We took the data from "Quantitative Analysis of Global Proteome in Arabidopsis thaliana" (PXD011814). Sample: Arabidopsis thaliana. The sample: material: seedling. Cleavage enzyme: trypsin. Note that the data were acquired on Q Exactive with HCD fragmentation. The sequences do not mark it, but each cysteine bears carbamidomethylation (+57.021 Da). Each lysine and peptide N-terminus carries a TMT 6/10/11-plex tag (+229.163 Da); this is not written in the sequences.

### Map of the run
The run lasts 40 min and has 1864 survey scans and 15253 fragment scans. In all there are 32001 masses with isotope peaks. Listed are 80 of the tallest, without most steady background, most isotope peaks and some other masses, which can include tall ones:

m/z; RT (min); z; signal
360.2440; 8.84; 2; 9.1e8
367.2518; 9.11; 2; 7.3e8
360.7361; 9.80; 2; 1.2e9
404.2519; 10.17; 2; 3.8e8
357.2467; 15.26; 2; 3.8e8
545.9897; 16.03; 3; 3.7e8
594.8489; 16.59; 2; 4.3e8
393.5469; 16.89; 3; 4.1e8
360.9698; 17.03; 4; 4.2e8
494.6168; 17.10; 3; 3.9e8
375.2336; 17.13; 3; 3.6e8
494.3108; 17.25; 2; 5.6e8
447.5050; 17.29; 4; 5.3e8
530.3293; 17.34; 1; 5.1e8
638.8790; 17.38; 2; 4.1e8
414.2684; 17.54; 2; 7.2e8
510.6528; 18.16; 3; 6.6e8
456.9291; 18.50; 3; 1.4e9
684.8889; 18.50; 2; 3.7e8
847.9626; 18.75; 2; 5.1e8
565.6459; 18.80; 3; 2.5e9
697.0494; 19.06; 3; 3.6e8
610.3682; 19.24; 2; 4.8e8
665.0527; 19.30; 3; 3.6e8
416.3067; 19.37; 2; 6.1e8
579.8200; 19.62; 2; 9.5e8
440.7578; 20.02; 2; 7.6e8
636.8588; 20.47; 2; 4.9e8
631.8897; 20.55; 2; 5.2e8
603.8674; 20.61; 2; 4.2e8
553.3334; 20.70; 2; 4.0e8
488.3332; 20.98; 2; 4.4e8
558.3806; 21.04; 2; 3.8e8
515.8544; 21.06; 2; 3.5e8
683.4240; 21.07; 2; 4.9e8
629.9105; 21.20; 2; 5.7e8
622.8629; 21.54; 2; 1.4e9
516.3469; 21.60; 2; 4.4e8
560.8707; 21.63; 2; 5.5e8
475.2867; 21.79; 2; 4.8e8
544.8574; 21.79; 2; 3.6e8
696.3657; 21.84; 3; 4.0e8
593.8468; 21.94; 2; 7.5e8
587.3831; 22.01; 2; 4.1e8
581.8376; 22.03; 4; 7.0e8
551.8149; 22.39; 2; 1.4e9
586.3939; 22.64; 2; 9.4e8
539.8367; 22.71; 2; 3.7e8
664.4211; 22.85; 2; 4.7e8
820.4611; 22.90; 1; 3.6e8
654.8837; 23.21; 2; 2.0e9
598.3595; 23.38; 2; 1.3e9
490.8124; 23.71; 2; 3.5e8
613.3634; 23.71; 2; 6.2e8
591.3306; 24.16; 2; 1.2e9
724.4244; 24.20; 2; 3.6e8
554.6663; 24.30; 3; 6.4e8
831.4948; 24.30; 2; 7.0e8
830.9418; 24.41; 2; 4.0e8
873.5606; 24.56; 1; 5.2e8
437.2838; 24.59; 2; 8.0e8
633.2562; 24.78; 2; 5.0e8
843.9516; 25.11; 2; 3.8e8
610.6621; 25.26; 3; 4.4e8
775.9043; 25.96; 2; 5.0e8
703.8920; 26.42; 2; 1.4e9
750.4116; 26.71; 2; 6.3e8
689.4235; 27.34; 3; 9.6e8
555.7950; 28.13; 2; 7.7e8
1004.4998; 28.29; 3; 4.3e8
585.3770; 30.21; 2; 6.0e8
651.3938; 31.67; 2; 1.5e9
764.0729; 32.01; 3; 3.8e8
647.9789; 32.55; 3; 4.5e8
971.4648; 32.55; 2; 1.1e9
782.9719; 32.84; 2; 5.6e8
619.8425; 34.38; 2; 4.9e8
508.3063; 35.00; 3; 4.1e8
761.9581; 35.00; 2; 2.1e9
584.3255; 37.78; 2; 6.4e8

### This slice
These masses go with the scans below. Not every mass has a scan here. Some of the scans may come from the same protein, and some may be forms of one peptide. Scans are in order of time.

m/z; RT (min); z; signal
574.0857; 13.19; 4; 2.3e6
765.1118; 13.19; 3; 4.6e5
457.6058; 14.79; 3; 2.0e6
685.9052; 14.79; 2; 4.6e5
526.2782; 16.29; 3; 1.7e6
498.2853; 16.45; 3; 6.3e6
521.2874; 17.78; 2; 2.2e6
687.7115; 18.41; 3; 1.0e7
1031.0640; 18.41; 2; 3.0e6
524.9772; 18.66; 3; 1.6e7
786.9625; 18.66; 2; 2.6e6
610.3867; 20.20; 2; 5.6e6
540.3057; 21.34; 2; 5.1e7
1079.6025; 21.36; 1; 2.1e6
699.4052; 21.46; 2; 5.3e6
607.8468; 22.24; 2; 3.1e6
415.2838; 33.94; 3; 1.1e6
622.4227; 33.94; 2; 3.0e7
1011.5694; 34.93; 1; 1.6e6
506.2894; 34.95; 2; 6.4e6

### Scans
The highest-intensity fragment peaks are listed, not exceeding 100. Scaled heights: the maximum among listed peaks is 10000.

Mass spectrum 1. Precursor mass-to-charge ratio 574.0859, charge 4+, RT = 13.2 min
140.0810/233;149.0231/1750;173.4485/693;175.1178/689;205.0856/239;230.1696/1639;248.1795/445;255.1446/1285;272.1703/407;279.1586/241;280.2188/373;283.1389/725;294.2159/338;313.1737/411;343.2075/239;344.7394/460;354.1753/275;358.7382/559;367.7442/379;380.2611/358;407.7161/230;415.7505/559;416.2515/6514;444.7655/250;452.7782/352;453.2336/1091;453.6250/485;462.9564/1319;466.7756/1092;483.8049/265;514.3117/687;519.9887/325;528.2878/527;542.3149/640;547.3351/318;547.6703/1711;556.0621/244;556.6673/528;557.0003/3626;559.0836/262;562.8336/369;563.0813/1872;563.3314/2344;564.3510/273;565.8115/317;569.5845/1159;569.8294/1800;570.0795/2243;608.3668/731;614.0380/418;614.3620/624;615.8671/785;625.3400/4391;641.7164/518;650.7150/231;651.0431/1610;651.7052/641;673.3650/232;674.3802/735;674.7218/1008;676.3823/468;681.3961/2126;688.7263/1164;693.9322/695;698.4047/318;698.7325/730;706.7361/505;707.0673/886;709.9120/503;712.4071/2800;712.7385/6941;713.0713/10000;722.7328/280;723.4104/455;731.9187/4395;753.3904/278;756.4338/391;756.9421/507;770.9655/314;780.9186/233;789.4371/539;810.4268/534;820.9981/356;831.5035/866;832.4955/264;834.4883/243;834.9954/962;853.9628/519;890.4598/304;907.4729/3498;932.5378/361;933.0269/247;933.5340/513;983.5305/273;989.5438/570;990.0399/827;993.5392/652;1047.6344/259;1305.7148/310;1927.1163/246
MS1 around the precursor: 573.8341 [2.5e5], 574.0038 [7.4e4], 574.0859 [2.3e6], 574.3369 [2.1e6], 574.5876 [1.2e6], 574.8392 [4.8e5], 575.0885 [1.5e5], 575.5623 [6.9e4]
Possible identities:
  KEDTPKPGQPGQAPR 0.99
Protein: Small ribosomal subunit protein eS26y (RPS26A, P49206) (or a close relative)
Assigned peaks: 416.2515 = b3 2+; 731.9187 = y12 2+; 625.3400 = y6; 557.0003 = b9 3+; 907.4729 = y9; 570.0795 = precursor-NH3 4+ iso1; 681.3961 = y11 2+; 569.8294 = precursor-NH3 4+; 230.1696 = intact tag; 651.0431 = b12 3+; 462.9564 = b6 3+; 255.1446 = y2-NH3; 569.5845 = precursor-H2O 4+; 466.7756 = b4 2+; 674.7218 = b13 3+; 834.9954 = b9 2+; 707.0673 = b14 3+; 831.5035 = b3; 283.1389 = internal PGQ; 693.9322 = b6 2+; 175.1178 = y1; 514.3117 = b8 3+; 358.7382 = b2 2+; 789.4371 = y13 2+; 810.4268 = y8; 528.2878 = y5; 853.9628 = y14 2+; 723.4104 = y12-NH3 2+; 313.1737 = y6 2+; 272.1703 = y2; 932.5378 = b4; 294.2159 = b1 2+; 770.9655 = b8 2+; 753.3904 = y7; 354.1753 = internal PGQA; 343.2075 = y3; 780.9186 = y13-NH3 2+

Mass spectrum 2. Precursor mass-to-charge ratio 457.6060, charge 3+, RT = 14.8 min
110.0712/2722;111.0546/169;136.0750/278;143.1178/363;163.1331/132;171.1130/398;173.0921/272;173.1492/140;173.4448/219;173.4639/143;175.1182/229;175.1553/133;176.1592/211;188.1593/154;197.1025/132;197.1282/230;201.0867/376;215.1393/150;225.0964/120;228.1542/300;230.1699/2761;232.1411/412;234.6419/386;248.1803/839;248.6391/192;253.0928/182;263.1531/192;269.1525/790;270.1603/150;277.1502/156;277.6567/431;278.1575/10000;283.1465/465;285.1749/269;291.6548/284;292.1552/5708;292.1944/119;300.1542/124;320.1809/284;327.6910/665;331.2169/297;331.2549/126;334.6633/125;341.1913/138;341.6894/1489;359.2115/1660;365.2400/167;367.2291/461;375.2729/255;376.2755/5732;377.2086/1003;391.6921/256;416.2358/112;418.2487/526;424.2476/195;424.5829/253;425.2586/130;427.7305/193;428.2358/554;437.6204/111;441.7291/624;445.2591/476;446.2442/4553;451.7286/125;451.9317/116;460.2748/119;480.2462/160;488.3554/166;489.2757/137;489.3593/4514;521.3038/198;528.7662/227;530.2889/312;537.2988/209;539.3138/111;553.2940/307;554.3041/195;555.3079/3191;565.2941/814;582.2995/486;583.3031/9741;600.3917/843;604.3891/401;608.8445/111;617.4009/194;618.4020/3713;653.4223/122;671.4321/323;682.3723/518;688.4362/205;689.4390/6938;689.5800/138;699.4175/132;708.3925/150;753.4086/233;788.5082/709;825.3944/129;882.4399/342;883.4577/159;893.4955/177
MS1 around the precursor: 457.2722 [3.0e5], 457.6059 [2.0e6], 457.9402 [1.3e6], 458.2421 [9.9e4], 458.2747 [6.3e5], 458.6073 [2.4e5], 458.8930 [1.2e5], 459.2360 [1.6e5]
Possible identities:
  ESHVAEIK 0.99
Protein: Protein CASP (CASP, Q9LS42)
Assigned peaks: 583.3031 = b3; 689.4390 = y4; 376.2755 = y1; 292.1552 = b3 2+; 446.2442 = b2; 489.3593 = y2; 618.4020 = y3; 555.3079 = a3; 230.1699 = intact tag; 110.0712 = imm H; 359.2115 = b1; 341.6894 = b4 2+; 377.2086 = b5 2+; 600.3917 = y3-H2O; 565.2941 = b3-H2O; 788.5082 = y5; 441.7291 = b6 2+; 428.2358 = b2-H2O; 418.2487 = a2; 682.3723 = b4; 283.1465 = b3-H2O 2+; 171.1130 = internal VA; 201.0867 = internal AE; 143.1178 = internal VA-CO; 671.4321 = y4-H2O; 331.2169 = a1; 173.0921 = internal AE-CO; 753.4086 = b5; 197.1025 = internal SH-CO; 300.1542 = internal VAE; 225.0964 = internal SH; 451.9317 = precursor-NH3 3+

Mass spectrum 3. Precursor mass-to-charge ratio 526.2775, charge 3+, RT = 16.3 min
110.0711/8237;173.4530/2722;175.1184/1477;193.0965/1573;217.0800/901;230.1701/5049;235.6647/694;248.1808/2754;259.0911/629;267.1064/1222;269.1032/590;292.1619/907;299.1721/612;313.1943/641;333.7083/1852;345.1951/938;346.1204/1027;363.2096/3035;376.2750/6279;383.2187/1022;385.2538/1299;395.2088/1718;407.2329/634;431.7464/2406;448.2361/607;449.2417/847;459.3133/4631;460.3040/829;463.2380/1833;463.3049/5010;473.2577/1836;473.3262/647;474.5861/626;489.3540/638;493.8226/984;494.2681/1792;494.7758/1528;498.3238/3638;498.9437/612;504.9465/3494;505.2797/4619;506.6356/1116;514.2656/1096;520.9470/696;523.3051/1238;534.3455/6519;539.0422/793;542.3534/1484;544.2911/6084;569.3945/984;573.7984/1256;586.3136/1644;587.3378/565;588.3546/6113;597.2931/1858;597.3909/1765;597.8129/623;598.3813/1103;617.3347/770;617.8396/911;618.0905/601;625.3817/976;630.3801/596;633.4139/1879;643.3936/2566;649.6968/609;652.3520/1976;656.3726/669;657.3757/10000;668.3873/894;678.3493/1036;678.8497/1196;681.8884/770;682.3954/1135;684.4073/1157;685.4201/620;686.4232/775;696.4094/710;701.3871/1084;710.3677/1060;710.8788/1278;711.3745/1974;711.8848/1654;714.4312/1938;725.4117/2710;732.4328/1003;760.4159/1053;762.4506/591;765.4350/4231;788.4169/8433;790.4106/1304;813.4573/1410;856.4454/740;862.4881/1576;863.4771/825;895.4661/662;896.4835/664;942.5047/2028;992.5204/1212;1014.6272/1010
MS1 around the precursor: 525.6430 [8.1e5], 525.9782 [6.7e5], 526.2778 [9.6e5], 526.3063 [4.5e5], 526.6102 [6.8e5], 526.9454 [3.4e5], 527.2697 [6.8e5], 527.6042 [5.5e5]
Possible identities:
  DQALMHEM[Oxidation]K 0.99
Protein: Glutathione gamma-glutamylcysteinyltransferase 1 (PCS1, Q9S7Z3)
Assigned peaks: 657.3757 = b4; 788.4169 = b5; 110.0711 = imm H; 376.2750 = y1; 588.3546 = y3-CH4SO; 544.2911 = b3; 230.1701 = intact tag; 459.3133 = y2-CH4SO; 505.2797 = precursor-CH4SO 3+ iso1; 504.9465 = precursor-CH4SO 3+; 363.2096 = y4-CH4SO 2+; 725.4117 = y4-CH4SO; 652.3520 = y3; 473.2577 = b2; 463.2380 = b6 2+; 395.2088 = y4 2+; 523.3051 = y2; 760.4159 = a5; 345.1951 = b1

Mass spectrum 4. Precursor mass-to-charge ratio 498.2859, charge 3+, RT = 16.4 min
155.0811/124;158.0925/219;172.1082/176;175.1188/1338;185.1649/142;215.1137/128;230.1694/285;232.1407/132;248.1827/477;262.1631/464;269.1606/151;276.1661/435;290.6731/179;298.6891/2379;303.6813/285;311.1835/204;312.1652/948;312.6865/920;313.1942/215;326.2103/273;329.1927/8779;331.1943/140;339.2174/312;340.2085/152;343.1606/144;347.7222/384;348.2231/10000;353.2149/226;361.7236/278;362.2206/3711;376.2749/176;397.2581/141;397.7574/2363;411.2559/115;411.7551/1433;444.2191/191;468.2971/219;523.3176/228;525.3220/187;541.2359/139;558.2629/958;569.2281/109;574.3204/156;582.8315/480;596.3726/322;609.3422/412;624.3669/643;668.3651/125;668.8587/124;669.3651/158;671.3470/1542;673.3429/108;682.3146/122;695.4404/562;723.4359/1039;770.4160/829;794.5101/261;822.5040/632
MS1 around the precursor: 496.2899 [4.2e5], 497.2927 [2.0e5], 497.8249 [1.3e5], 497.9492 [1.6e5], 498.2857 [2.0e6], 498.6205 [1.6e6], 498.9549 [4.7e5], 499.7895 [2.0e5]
Possible identities: no peptide assigned

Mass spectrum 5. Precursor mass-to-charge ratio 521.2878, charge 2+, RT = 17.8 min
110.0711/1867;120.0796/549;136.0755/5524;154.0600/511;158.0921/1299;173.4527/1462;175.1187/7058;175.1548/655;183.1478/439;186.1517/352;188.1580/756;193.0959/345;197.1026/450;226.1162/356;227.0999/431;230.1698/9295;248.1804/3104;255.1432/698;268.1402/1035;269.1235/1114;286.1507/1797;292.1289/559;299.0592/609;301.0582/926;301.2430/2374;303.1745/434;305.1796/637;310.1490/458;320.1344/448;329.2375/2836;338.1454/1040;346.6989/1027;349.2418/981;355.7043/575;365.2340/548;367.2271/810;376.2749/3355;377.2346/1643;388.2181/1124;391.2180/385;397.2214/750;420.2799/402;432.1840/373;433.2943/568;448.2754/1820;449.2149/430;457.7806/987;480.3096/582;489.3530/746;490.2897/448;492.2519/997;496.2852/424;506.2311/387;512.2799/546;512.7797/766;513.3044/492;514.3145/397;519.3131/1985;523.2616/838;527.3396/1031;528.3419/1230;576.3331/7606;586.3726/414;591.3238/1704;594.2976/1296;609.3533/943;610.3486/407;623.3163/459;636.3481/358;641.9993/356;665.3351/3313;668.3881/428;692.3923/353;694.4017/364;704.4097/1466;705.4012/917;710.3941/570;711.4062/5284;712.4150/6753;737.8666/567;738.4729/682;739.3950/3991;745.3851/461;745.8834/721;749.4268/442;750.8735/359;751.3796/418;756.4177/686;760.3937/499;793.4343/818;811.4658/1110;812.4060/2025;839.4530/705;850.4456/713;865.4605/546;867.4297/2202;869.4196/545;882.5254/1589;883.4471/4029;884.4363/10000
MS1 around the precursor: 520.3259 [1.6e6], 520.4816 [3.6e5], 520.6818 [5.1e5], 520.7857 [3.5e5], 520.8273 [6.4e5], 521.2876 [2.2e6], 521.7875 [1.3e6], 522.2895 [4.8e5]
Possible identities:
  FAAGYQR 0.99
Protein: Uncharacterized protein At1g09290 (At1g09290, Q8H122)
Assigned peaks: 230.1698 = intact tag; 576.3331 = b4; 175.1187 = y1; 136.0755 = imm Y; 711.4062 = a5; 739.3950 = b5; 665.3351 = y6; 519.3131 = b3; 448.2754 = b2; 286.1507 = y2-NH3; 377.2346 = b1; 158.0921 = y1-NH3; 594.2976 = y5; 349.2418 = a1; 523.2616 = y4; 292.1289 = internal AGY; 120.0796 = imm F; 512.2799 = precursor-H2O 2+; 303.1745 = y2; 449.2149 = y3-NH3; 420.2799 = a2; 506.2311 = y4-NH3

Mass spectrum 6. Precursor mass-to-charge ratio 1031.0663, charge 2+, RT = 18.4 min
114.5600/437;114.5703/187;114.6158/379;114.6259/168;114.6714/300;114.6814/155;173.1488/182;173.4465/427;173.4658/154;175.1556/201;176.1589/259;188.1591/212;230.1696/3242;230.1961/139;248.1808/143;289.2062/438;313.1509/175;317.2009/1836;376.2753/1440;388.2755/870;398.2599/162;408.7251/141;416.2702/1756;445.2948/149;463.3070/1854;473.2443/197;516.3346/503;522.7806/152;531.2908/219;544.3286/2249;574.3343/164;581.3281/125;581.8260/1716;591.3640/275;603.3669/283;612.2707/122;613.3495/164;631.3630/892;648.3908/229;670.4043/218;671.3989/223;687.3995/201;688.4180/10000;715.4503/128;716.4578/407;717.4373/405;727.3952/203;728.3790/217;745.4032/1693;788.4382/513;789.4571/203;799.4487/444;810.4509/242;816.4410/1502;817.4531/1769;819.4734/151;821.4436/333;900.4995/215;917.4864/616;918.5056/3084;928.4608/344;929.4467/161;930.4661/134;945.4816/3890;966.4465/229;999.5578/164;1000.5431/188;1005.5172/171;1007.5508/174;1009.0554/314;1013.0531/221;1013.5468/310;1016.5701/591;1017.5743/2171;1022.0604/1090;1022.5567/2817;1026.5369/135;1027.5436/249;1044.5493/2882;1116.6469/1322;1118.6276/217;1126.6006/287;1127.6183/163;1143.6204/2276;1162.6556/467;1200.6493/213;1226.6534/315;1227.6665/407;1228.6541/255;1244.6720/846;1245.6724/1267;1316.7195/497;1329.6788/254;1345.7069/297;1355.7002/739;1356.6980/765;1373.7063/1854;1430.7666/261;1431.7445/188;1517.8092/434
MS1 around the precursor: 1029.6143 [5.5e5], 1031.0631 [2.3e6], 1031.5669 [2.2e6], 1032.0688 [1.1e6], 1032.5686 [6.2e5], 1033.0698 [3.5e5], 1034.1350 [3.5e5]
Possible identities:
  SVQSNAEVVTEPQSK 0.99
Protein: Photosynthetic NDH subunit of lumenal location 5, chloroplastic (PNSL5, Q9ASS6)
Assigned peaks: 688.4180 = y4; 945.4816 = b7; 230.1696 = intact tag; 918.5056 = y6; 1044.5493 = b8; 1022.5567 = precursor-NH3 2+; 1143.6204 = b9; 544.3286 = b3; 1017.5743 = y7; 463.3070 = y2; 1373.7063 = b11; 317.2009 = b1; 817.4531 = y5; 416.2702 = b2; 745.4032 = b5; 816.4410 = b6; 376.2753 = y1; 1116.6469 = y8; 1245.6724 = y9; 1022.0604 = precursor-H2O 2+; 631.3630 = b4; 388.2755 = a2; 1244.6720 = b10; 1356.6980 = b11-NH3; 1355.7002 = b11-H2O; 917.4864 = a7; 516.3346 = a3; 1316.7195 = y10; 799.4487 = y5-H2O; 289.2062 = a1; 1517.8092 = y12; 1227.6665 = y9-H2O; 928.4608 = b7-NH3; 1226.6534 = b10-H2O; 1345.7069 = a11; 1126.6006 = b9-NH3; 603.3669 = a4; 591.3640 = y3; 1430.7666 = y11; 1228.6541 = y9-NH3; 671.3989 = y4-NH3; 670.4043 = y4-H2O; 728.3790 = b5-NH3; 900.4995 = y6-H2O; 727.3952 = b5-H2O; 1000.5431 = y7-NH3; 313.1509 = internal PQS; 574.3343 = y3-NH3; 613.3495 = b4-H2O; 999.5578 = y7-H2O; 398.2599 = b2-H2O; 445.2948 = y2-H2O; 1026.5369 = b8-H2O

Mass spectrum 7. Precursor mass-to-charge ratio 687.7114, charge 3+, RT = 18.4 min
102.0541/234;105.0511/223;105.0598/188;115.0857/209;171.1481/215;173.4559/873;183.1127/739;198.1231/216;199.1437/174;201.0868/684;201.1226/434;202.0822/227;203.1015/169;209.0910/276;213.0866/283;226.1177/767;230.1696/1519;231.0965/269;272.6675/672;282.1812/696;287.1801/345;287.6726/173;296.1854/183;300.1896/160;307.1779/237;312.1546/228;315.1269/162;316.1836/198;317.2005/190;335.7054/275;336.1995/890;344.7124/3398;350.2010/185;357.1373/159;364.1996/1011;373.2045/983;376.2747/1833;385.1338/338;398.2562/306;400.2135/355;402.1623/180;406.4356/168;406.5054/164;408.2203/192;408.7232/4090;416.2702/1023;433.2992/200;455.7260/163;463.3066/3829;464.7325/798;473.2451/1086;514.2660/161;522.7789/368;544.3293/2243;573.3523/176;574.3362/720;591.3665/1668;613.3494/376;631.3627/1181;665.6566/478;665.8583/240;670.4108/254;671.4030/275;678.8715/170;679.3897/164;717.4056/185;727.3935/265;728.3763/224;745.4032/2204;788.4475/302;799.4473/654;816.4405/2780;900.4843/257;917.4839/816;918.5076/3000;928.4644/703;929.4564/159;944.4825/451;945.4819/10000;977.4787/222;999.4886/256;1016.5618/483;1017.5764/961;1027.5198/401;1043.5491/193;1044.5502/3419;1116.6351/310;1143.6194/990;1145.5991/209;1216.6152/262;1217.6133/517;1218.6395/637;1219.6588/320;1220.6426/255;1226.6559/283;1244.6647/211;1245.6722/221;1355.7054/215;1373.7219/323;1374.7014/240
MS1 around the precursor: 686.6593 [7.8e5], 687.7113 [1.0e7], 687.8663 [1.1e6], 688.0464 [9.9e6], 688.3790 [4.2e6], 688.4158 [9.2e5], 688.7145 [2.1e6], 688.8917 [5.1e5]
Same neutral mass as scan 6, in a different charge state and at about the same time. The peaks in common include scan 6's b9, b10, y1, y2, y3, y6, y7 and y8.
Possible identities:
  SVQSNAEVVTEPQSK 0.99
Protein: Photosynthetic NDH subunit of lumenal location 5, chloroplastic (PNSL5, Q9ASS6)
Assigned peaks: 945.4819 = b7; 463.3066 = y2; 1044.5502 = b8; 344.7124 = y4 2+; 918.5076 = y6; 816.4405 = b6; 544.3293 = b3; 745.4032 = b5; 376.2747 = y1; 591.3665 = y3; 230.1696 = intact tag; 631.3627 = b4; 416.2702 = b2; 1143.6194 = b9; 1017.5764 = y7; 336.1995 = y4-NH3 2+; 917.4839 = a7; 226.1177 = internal PQ; 183.1127 = internal VT-H2O; 574.3362 = y3-NH3; 928.4644 = b7-NH3; 282.1812 = internal VVT-H2O; 201.0868 = internal AE; 799.4473 = y5-H2O; 1016.5618 = a8; 201.1226 = internal VT; 1027.5198 = b8-NH3; 613.3494 = b4-H2O; 287.1801 = y3-H2O 2+; 1116.6351 = y8; 398.2562 = b2-H2O; 788.4475 = a6; 1226.6559 = b10-H2O; 213.0866 = internal TE-H2O; 335.7054 = y4-H2O 2+; 231.0965 = internal TE; 727.3935 = b5-H2O; 670.4108 = y4-H2O; 102.0541 = imm E; 202.0822 = internal SN; 728.3763 = b5-NH3; 1245.6722 = b10 iso1; 198.1231 = internal PQ-CO; 1355.7054 = b11-H2O; 171.1481 = internal VV-CO; 1244.6647 = b10; 317.2005 = b1; 717.4056 = a5; 296.1854 = y3 2+; 402.1623 = internal SNAE; 573.3523 = y3-H2O; 199.1437 = internal VV; 287.6726 = y3-NH3 2+; 203.1015 = internal TE-CO; 315.1269 = internal NAE; 300.1896 = internal VVT

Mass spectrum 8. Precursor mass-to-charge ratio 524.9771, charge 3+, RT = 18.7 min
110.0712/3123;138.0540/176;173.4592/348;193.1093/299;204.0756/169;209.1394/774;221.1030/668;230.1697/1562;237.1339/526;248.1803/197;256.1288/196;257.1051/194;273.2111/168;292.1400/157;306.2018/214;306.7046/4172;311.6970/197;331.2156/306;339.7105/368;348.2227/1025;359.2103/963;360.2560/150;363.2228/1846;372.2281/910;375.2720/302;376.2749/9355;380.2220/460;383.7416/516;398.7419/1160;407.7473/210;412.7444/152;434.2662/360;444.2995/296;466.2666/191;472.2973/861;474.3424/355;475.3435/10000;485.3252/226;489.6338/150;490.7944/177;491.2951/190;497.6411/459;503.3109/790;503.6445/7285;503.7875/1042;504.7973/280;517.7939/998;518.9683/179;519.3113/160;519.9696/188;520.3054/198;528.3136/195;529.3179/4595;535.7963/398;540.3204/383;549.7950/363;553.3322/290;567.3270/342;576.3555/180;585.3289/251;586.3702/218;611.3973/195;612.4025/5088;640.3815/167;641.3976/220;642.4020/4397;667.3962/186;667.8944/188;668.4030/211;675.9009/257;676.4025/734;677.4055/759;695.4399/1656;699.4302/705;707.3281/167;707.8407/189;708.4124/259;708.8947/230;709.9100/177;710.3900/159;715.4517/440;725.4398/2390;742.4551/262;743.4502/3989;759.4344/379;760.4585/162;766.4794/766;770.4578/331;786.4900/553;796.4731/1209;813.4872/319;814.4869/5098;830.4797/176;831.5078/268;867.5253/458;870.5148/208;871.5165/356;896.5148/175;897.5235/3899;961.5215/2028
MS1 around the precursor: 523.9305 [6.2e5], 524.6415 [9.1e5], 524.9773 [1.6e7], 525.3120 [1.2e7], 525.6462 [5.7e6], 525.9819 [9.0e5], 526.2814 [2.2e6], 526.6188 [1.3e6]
Possible identities:
  ELGITAM[Oxidation]HVK 0.99
Protein: Small ribosomal subunit protein uS11z (RPS14A, Q9SIH0) (or a close relative)
Assigned peaks: 475.3435 = y2; 376.2749 = y1; 503.6445 = precursor-CH4SO 3+; 814.4869 = b6; 612.4025 = y3; 529.3179 = b3; 642.4020 = b4; 306.7046 = y3 2+; 743.4502 = b5; 897.5235 = b7-CH4SO; 110.0712 = imm H; 725.4398 = b5-H2O; 961.5215 = b7; 695.4399 = y4-CH4SO; 230.1697 = intact tag; 796.4731 = b6-H2O; 348.2227 = y4-CH4SO 2+; 359.2103 = b1; 472.2973 = b2; 209.1394 = internal HV-CO; 766.4794 = y5-CH4SO; 786.4900 = a6; 237.1339 = internal HV; 380.2220 = y4 2+; 867.5253 = y6-CH4SO; 715.4517 = a5; 759.4344 = y4; 549.7950 = b8 2+; 434.2662 = y6-CH4SO 2+; 331.2156 = a1; 444.2995 = a2; 466.2666 = y6 2+; 518.9683 = precursor-H2O 3+; 830.4797 = y5

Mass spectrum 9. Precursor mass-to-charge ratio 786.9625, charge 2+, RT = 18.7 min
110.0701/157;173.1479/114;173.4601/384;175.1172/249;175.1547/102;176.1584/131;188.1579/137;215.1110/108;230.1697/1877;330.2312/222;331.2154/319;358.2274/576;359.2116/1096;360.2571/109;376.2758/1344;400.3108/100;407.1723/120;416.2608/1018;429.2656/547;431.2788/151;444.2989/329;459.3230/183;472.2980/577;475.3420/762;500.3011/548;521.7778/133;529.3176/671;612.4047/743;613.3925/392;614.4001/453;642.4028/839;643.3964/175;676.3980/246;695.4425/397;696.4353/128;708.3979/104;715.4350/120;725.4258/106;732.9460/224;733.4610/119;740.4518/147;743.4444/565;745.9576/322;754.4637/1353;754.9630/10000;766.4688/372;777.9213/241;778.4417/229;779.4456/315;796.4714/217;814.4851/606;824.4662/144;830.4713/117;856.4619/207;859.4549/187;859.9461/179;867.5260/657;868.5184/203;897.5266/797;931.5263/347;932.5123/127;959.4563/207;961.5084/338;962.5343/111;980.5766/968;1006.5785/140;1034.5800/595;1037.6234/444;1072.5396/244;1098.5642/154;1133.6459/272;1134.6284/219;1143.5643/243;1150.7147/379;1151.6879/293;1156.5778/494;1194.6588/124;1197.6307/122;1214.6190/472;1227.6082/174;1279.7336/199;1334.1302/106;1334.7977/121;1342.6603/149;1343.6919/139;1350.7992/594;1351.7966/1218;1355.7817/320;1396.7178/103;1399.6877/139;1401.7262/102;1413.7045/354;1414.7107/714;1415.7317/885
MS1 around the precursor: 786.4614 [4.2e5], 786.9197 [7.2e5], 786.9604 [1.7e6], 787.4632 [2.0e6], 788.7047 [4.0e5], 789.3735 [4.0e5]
Same neutral mass as scan 8, in a different charge state and at about the same time. Recurring here: scan 8's b4, b5, b6, b7, y1, y2, y3 and y5.
Possible identities:
  ELGITAM[Oxidation]HVK 0.99
Protein: Small ribosomal subunit protein uS11z (RPS14A, Q9SIH0) (or a close relative)
Assigned peaks: 754.9630 = precursor-CH4SO 2+; 230.1697 = intact tag; 376.2758 = y1; 359.2116 = b1; 642.4028 = b4; 897.5266 = b7-CH4SO; 475.3420 = y2; 612.4047 = y3; 529.3176 = b3; 867.5260 = y6-CH4SO; 814.4851 = b6; 1034.5800 = b8-CH4SO; 472.2980 = b2; 743.4444 = b5; 1037.6234 = y8-CH4SO; 695.4425 = y4-CH4SO; 1150.7147 = y9-CH4SO; 931.5263 = y6; 961.5084 = b7; 444.2989 = a2; 331.2154 = a1; 1133.6459 = b9-CH4SO; 778.4417 = precursor-NH3 2+; 796.4714 = b6-H2O; 110.0701 = imm H; 1098.5642 = b8; 1197.6307 = b9; 830.4713 = y5; 725.4258 = b5-H2O

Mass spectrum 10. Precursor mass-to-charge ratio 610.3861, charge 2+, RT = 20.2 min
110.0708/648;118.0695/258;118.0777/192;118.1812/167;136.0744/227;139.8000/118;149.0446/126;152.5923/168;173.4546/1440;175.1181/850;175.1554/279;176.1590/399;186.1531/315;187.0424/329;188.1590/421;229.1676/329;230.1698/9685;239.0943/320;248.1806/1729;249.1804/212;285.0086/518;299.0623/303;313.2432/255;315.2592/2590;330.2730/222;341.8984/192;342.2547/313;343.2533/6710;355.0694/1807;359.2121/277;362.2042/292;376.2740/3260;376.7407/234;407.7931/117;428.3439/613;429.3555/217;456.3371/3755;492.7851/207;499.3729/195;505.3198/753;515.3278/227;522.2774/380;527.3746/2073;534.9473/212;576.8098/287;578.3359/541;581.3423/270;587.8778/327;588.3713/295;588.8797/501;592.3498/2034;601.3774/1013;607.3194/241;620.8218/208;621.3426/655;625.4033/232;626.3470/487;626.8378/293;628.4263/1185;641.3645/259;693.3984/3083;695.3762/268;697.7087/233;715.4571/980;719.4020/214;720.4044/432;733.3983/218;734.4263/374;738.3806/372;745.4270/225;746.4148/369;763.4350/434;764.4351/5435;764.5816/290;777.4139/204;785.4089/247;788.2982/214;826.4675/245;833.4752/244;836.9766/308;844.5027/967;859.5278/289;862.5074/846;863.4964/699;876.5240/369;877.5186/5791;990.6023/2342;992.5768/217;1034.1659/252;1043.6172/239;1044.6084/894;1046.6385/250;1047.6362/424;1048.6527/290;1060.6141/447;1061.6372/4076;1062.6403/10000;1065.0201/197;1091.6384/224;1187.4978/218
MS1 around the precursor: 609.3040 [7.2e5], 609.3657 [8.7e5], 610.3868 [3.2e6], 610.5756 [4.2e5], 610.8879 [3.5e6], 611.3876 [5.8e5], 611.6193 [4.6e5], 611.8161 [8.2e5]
Possible identities:
  LIATSEK 0.50
  LLATSEK 0.50
Protein: Probable envelope ADP,ATP carrier protein, chloroplastic (EAAC, O65023)
Assigned peaks under the best match: 230.1698 = intact tag; 343.2533 = b1; 877.5186 = y6; 764.4351 = y5; 456.3371 = b2; 376.2740 = y1; 693.3984 = y4; 315.2592 = a1; 527.3746 = b3; 592.3498 = y3; 628.4263 = b4; 601.3774 = precursor-H2O 2+; 715.4571 = b5; 844.5027 = b6; 505.3198 = y2; 428.3439 = a2; 746.4148 = y5-H2O; 499.3729 = a3

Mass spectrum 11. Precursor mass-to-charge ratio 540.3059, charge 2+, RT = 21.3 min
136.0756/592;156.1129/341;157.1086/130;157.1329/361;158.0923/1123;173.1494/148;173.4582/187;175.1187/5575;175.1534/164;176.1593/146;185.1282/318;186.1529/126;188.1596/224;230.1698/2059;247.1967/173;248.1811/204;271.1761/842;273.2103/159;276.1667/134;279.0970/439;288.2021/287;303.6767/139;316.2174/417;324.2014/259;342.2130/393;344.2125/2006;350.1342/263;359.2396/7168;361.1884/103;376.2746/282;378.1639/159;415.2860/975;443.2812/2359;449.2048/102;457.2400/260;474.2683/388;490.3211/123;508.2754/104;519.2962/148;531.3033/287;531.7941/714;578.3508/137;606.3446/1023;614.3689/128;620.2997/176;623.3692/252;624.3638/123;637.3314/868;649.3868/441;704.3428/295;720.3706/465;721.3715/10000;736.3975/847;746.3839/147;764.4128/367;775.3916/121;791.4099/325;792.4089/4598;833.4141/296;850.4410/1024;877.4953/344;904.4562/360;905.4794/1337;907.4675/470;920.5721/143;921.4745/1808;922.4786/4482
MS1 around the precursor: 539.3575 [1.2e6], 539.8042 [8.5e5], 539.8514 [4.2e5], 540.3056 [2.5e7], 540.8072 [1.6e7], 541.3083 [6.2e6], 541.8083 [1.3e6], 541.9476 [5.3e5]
Possible identities:
  NVYDALR 0.99
Protein: Probable glucan endo-1,3-beta-glucosidase At4g16260 (At4g16260, Q8VZJ2)
Assigned peaks: 721.3715 = b4; 359.2396 = y3; 175.1187 = y1; 792.4089 = b5; 443.2812 = b2; 230.1698 = intact tag; 344.2125 = b1; 158.0923 = y1-NH3; 606.3446 = b3; 415.2860 = a2; 637.3314 = y5; 736.3975 = y6; 271.1761 = y2-NH3; 531.7941 = precursor-NH3 2+; 136.0756 = imm Y; 279.0970 = internal YD; 316.2174 = a1; 342.2130 = y3-NH3; 474.2683 = y4; 764.4128 = a5; 157.1329 = internal AL-CO; 185.1282 = internal AL; 704.3428 = b4-NH3; 531.3033 = precursor-H2O 2+; 288.2021 = y2; 350.1342 = internal YDA; 457.2400 = y4-NH3; 620.2997 = y5-NH3; 378.1639 = internal VYD; 578.3508 = a3; 157.1086 = y1-H2O; 449.2048 = internal VYDA

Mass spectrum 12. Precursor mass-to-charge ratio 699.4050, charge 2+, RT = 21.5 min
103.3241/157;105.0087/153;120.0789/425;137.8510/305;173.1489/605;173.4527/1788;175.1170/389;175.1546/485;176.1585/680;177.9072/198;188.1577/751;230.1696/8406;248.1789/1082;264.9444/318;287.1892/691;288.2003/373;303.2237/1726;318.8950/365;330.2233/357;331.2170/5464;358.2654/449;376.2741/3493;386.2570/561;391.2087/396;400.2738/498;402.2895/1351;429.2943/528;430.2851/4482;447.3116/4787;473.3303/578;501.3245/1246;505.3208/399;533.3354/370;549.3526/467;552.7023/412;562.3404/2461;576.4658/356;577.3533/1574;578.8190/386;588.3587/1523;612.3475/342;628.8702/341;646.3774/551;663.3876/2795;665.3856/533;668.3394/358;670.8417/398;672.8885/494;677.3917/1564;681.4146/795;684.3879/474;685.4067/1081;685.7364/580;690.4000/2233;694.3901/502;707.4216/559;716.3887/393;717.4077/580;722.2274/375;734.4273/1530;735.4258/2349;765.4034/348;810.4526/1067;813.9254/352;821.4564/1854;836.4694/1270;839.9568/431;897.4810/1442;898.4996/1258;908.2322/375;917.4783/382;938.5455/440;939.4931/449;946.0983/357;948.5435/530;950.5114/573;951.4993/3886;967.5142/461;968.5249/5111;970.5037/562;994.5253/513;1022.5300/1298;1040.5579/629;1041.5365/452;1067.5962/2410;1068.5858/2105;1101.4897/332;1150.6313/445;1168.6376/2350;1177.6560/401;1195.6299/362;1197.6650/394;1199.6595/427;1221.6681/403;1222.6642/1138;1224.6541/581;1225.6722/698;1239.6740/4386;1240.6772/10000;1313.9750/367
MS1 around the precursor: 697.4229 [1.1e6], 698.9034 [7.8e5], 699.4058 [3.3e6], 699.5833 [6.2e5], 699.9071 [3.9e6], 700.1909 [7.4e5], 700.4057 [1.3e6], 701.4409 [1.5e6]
Possible identities:
  TVASFTGEK 0.99
Protein: ABC transporter B family member 4 (ABCB4, O80725) (or a close relative)
Assigned peaks: 230.1696 = intact tag; 331.2170 = b1; 968.5249 = y7; 430.2851 = b2; 951.4993 = y7-NH3; 376.2741 = y1; 663.3876 = y4; 562.3404 = y3; 1067.5962 = y8; 735.4258 = b5; 690.4000 = precursor-H2O 2+; 303.2237 = a1; 588.3587 = b4; 897.4810 = y6; 402.2895 = a2; 1022.5300 = b8; 836.4694 = b6; 501.3245 = b3; 810.4526 = y5; 717.4077 = b5-H2O; 473.3303 = a3; 950.5114 = y7-H2O; 358.2654 = y1-H2O; 120.0789 = imm F; 505.3208 = y2

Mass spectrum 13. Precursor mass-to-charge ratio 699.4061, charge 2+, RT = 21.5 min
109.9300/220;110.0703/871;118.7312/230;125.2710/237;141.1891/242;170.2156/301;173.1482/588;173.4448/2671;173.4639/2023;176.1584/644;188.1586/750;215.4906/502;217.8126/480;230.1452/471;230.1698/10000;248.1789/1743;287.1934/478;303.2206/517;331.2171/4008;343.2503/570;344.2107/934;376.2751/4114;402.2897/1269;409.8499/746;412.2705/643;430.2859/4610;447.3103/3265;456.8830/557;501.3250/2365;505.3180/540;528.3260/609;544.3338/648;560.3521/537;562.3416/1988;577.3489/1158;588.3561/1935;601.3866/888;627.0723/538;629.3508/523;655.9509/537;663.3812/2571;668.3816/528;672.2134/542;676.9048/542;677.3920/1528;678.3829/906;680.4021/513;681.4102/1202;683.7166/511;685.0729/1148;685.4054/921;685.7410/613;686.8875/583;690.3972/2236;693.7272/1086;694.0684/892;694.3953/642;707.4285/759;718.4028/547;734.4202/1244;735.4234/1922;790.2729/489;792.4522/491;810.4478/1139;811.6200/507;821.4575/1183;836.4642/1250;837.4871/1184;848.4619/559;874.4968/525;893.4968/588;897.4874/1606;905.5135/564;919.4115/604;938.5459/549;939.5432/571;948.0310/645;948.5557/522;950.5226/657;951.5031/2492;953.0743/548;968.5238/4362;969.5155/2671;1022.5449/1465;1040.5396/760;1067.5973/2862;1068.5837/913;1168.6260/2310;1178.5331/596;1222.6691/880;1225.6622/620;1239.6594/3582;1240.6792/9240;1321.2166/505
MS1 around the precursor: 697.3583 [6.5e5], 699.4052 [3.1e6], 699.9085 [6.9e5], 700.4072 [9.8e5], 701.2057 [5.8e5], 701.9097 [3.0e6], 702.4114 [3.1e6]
Same precursor as scan 12 and at about the same time. The peaks in common include scan 12's y1, y2, y3, y4, y5, y6, y7 and y8.
Possible identities:
  TVASFTGEK 0.99
Protein: ABC transporter B family member 4 (ABCB4, O80725) (or a close relative)
Assigned peaks: 230.1698 = intact tag; 430.2859 = b2; 968.5238 = y7; 376.2751 = y1; 331.2171 = b1; 1067.5973 = y8; 663.3812 = y4; 951.5031 = y7-NH3; 501.3250 = b3; 690.3972 = precursor-H2O 2+; 562.3416 = y3; 588.3561 = b4; 735.4234 = b5; 897.4874 = y6; 1022.5449 = b8; 402.2897 = a2; 836.4642 = b6; 810.4478 = y5; 707.4285 = a5; 950.5226 = y7-H2O; 544.3338 = y3-H2O; 412.2705 = b2-H2O; 893.4968 = b7; 505.3180 = y2; 303.2206 = a1; 792.4522 = y5-H2O

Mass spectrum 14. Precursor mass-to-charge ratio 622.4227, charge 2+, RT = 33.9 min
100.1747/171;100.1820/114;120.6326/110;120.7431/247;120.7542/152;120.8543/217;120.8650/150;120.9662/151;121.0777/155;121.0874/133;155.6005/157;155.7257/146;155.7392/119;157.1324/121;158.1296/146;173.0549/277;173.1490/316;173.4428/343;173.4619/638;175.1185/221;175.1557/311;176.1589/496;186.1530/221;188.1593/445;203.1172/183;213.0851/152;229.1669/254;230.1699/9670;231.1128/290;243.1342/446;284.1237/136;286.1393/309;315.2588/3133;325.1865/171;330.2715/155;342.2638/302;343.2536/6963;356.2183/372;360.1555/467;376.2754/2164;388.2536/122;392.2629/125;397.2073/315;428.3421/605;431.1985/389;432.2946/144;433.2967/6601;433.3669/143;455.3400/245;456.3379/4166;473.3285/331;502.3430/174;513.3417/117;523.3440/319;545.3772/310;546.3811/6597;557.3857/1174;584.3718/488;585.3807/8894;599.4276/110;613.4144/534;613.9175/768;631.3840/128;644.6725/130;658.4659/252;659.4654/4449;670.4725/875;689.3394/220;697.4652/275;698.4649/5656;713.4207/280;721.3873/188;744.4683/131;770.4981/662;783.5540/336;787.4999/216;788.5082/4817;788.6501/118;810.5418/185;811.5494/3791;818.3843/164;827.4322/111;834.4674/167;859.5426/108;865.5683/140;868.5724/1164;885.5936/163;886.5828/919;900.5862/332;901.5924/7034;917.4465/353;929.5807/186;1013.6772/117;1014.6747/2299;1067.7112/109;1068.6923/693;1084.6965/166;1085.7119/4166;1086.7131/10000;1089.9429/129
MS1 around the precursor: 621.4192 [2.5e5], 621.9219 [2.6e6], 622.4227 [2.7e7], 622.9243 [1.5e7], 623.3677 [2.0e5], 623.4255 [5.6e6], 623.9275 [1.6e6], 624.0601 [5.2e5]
Possible identities:
  LLEILGK 0.90
  LLELLGK 0.10
Protein: Translocase of chloroplast 34, chloroplastic (TOC34, Q38906) (or a close relative)
Assigned peaks under the best match: 230.1699 = intact tag; 585.3807 = b3; 901.5924 = y6; 343.2536 = b1; 433.2967 = y2; 546.3811 = y3; 698.4649 = b4; 788.5082 = y5; 659.4654 = y4; 456.3379 = b2; 811.5494 = b5; 315.2588 = a1; 376.2754 = y1; 557.3857 = a3; 868.5724 = b6; 670.4725 = a4; 613.9175 = precursor-H2O 2+ iso1; 770.4981 = y5-H2O; 428.3421 = a2; 613.4144 = precursor-H2O 2+; 243.1342 = internal LE; 356.2183 = internal LEI; 783.5540 = a5

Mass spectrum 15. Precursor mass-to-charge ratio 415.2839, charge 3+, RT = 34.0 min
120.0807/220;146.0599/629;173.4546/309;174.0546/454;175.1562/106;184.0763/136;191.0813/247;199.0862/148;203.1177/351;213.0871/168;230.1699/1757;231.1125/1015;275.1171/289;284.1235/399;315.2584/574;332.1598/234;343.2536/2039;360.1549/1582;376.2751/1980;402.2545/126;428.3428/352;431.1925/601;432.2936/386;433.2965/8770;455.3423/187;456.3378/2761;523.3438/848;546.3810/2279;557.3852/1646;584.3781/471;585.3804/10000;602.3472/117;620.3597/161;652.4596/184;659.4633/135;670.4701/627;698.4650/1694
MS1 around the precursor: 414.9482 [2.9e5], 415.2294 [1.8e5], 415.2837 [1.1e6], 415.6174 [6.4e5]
The same neutral mass as scan 14, in a different charge state and at about the same time. The peaks in common include scan 14's b1, b2, b3, b4, y1, y2, y3 and y4.
Possible identities:
  LLEILGK 0.90
  LLELLGK 0.10
Protein: Translocase of chloroplast 34, chloroplastic (TOC34, Q38906) (or a close relative)
Assigned peaks under the best match: 585.3804 = b3; 433.2965 = y2; 456.3378 = b2; 546.3810 = y3; 343.2536 = b1; 376.2751 = y1; 230.1699 = intact tag; 698.4650 = b4; 557.3852 = a3; 670.4701 = a4; 315.2584 = a1; 428.3428 = a2; 659.4633 = y4

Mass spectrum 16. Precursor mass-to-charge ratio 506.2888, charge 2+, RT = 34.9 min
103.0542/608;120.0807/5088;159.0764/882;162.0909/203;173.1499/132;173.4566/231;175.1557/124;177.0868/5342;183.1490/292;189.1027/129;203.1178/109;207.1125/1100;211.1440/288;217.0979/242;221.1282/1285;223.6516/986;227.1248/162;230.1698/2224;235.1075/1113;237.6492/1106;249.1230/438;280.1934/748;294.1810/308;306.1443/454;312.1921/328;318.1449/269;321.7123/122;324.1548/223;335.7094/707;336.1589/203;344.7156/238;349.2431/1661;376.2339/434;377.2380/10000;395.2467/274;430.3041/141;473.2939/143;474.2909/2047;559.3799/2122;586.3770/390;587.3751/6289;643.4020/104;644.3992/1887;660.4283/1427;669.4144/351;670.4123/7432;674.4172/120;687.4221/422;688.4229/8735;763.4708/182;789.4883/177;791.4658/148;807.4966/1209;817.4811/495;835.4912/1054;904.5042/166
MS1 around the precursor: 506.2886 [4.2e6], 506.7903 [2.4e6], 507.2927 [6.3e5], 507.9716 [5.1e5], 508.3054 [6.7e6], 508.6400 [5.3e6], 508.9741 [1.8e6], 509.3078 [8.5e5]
Possible identities:
  FPITFSA 0.95
Protein: Probable glucan endo-1,3-beta-glucosidase At4g16260 (At4g16260, Q8VZJ2)
Assigned peaks: 377.2380 = b1; 688.4229 = b4; 670.4123 = b4-H2O; 587.3751 = b3; 177.0868 = y2; 120.0807 = imm F; 230.1698 = intact tag; 559.3799 = a3; 474.2909 = b2; 349.2431 = a1; 660.4283 = a4; 221.1282 = internal TF-CO; 807.4966 = a5; 235.1075 = internal FS; 207.1125 = internal FS-CO; 835.4912 = b5; 159.0764 = y2-H2O; 817.4811 = b5-H2O; 306.1443 = y3-H2O; 249.1230 = internal TF; 312.1921 = internal PIT; 294.1810 = internal PIT-H2O; 183.1490 = internal PI-CO; 211.1440 = internal PI; 217.0979 = internal FS-H2O; 324.1548 = y3; 904.5042 = b6-H2O

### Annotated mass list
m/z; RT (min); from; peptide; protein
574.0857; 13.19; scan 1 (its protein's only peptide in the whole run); KEDTPKPGQPGQAPR; RPS26A (or a close relative) (rests on one peptide)
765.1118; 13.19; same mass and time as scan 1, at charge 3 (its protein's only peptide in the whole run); KEDTPKPGQPGQAPR; RPS26A (or a close relative) (rests on one peptide)
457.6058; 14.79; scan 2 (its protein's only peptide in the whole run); ESHVAEIK; CASP (rests on one peptide)
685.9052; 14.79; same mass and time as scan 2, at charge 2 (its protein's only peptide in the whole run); ESHVAEIK; CASP (rests on one peptide)
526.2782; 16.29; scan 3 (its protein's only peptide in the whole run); DQALMHEM[Oxidation]K; PCS1 (rests on one peptide)
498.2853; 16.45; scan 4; unknown; -
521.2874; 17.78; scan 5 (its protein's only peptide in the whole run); FAAGYQR; Uncharacterized protein At1g09290 (Q8H122) (rests on one peptide)
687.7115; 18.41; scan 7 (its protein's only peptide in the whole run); SVQSNAEVVTEPQSK; PNSL5 (rests on one peptide)
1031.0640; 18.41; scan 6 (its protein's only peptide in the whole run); SVQSNAEVVTEPQSK; PNSL5 (rests on one peptide)
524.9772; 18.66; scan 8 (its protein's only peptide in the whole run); ELGITAM[Oxidation]HVK; RPS14A (or a close relative) (rests on one peptide)
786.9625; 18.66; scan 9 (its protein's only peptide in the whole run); ELGITAM[Oxidation]HVK; RPS14A (or a close relative) (rests on one peptide)
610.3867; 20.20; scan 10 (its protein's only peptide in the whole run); LIATSEK (I or L uncertain); EAAC (rests on one peptide)
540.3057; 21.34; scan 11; NVYDALR; At4g16260
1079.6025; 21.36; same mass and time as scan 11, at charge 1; NVYDALR; At4g16260
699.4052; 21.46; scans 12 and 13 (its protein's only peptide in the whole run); TVASFTGEK; ABCB4 (or a close relative) (rests on one peptide)
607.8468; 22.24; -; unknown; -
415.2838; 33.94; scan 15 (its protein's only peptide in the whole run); LLEILGK; TOC34 (or a close relative) (rests on one peptide)
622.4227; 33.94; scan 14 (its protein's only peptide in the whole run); LLEILGK; TOC34 (or a close relative) (rests on one peptide)
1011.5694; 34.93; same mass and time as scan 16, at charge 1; FPITFSA; At4g16260
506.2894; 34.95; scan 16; FPITFSA; At4g16260

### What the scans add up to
- Scans 11 and 16: 2 peptides of Probable glucan endo-1,3-beta-glucosidase At4g16260 (At4g16260, Q8VZJ2). These scans cover residues 132-138 and 330-336 of its 344 residues.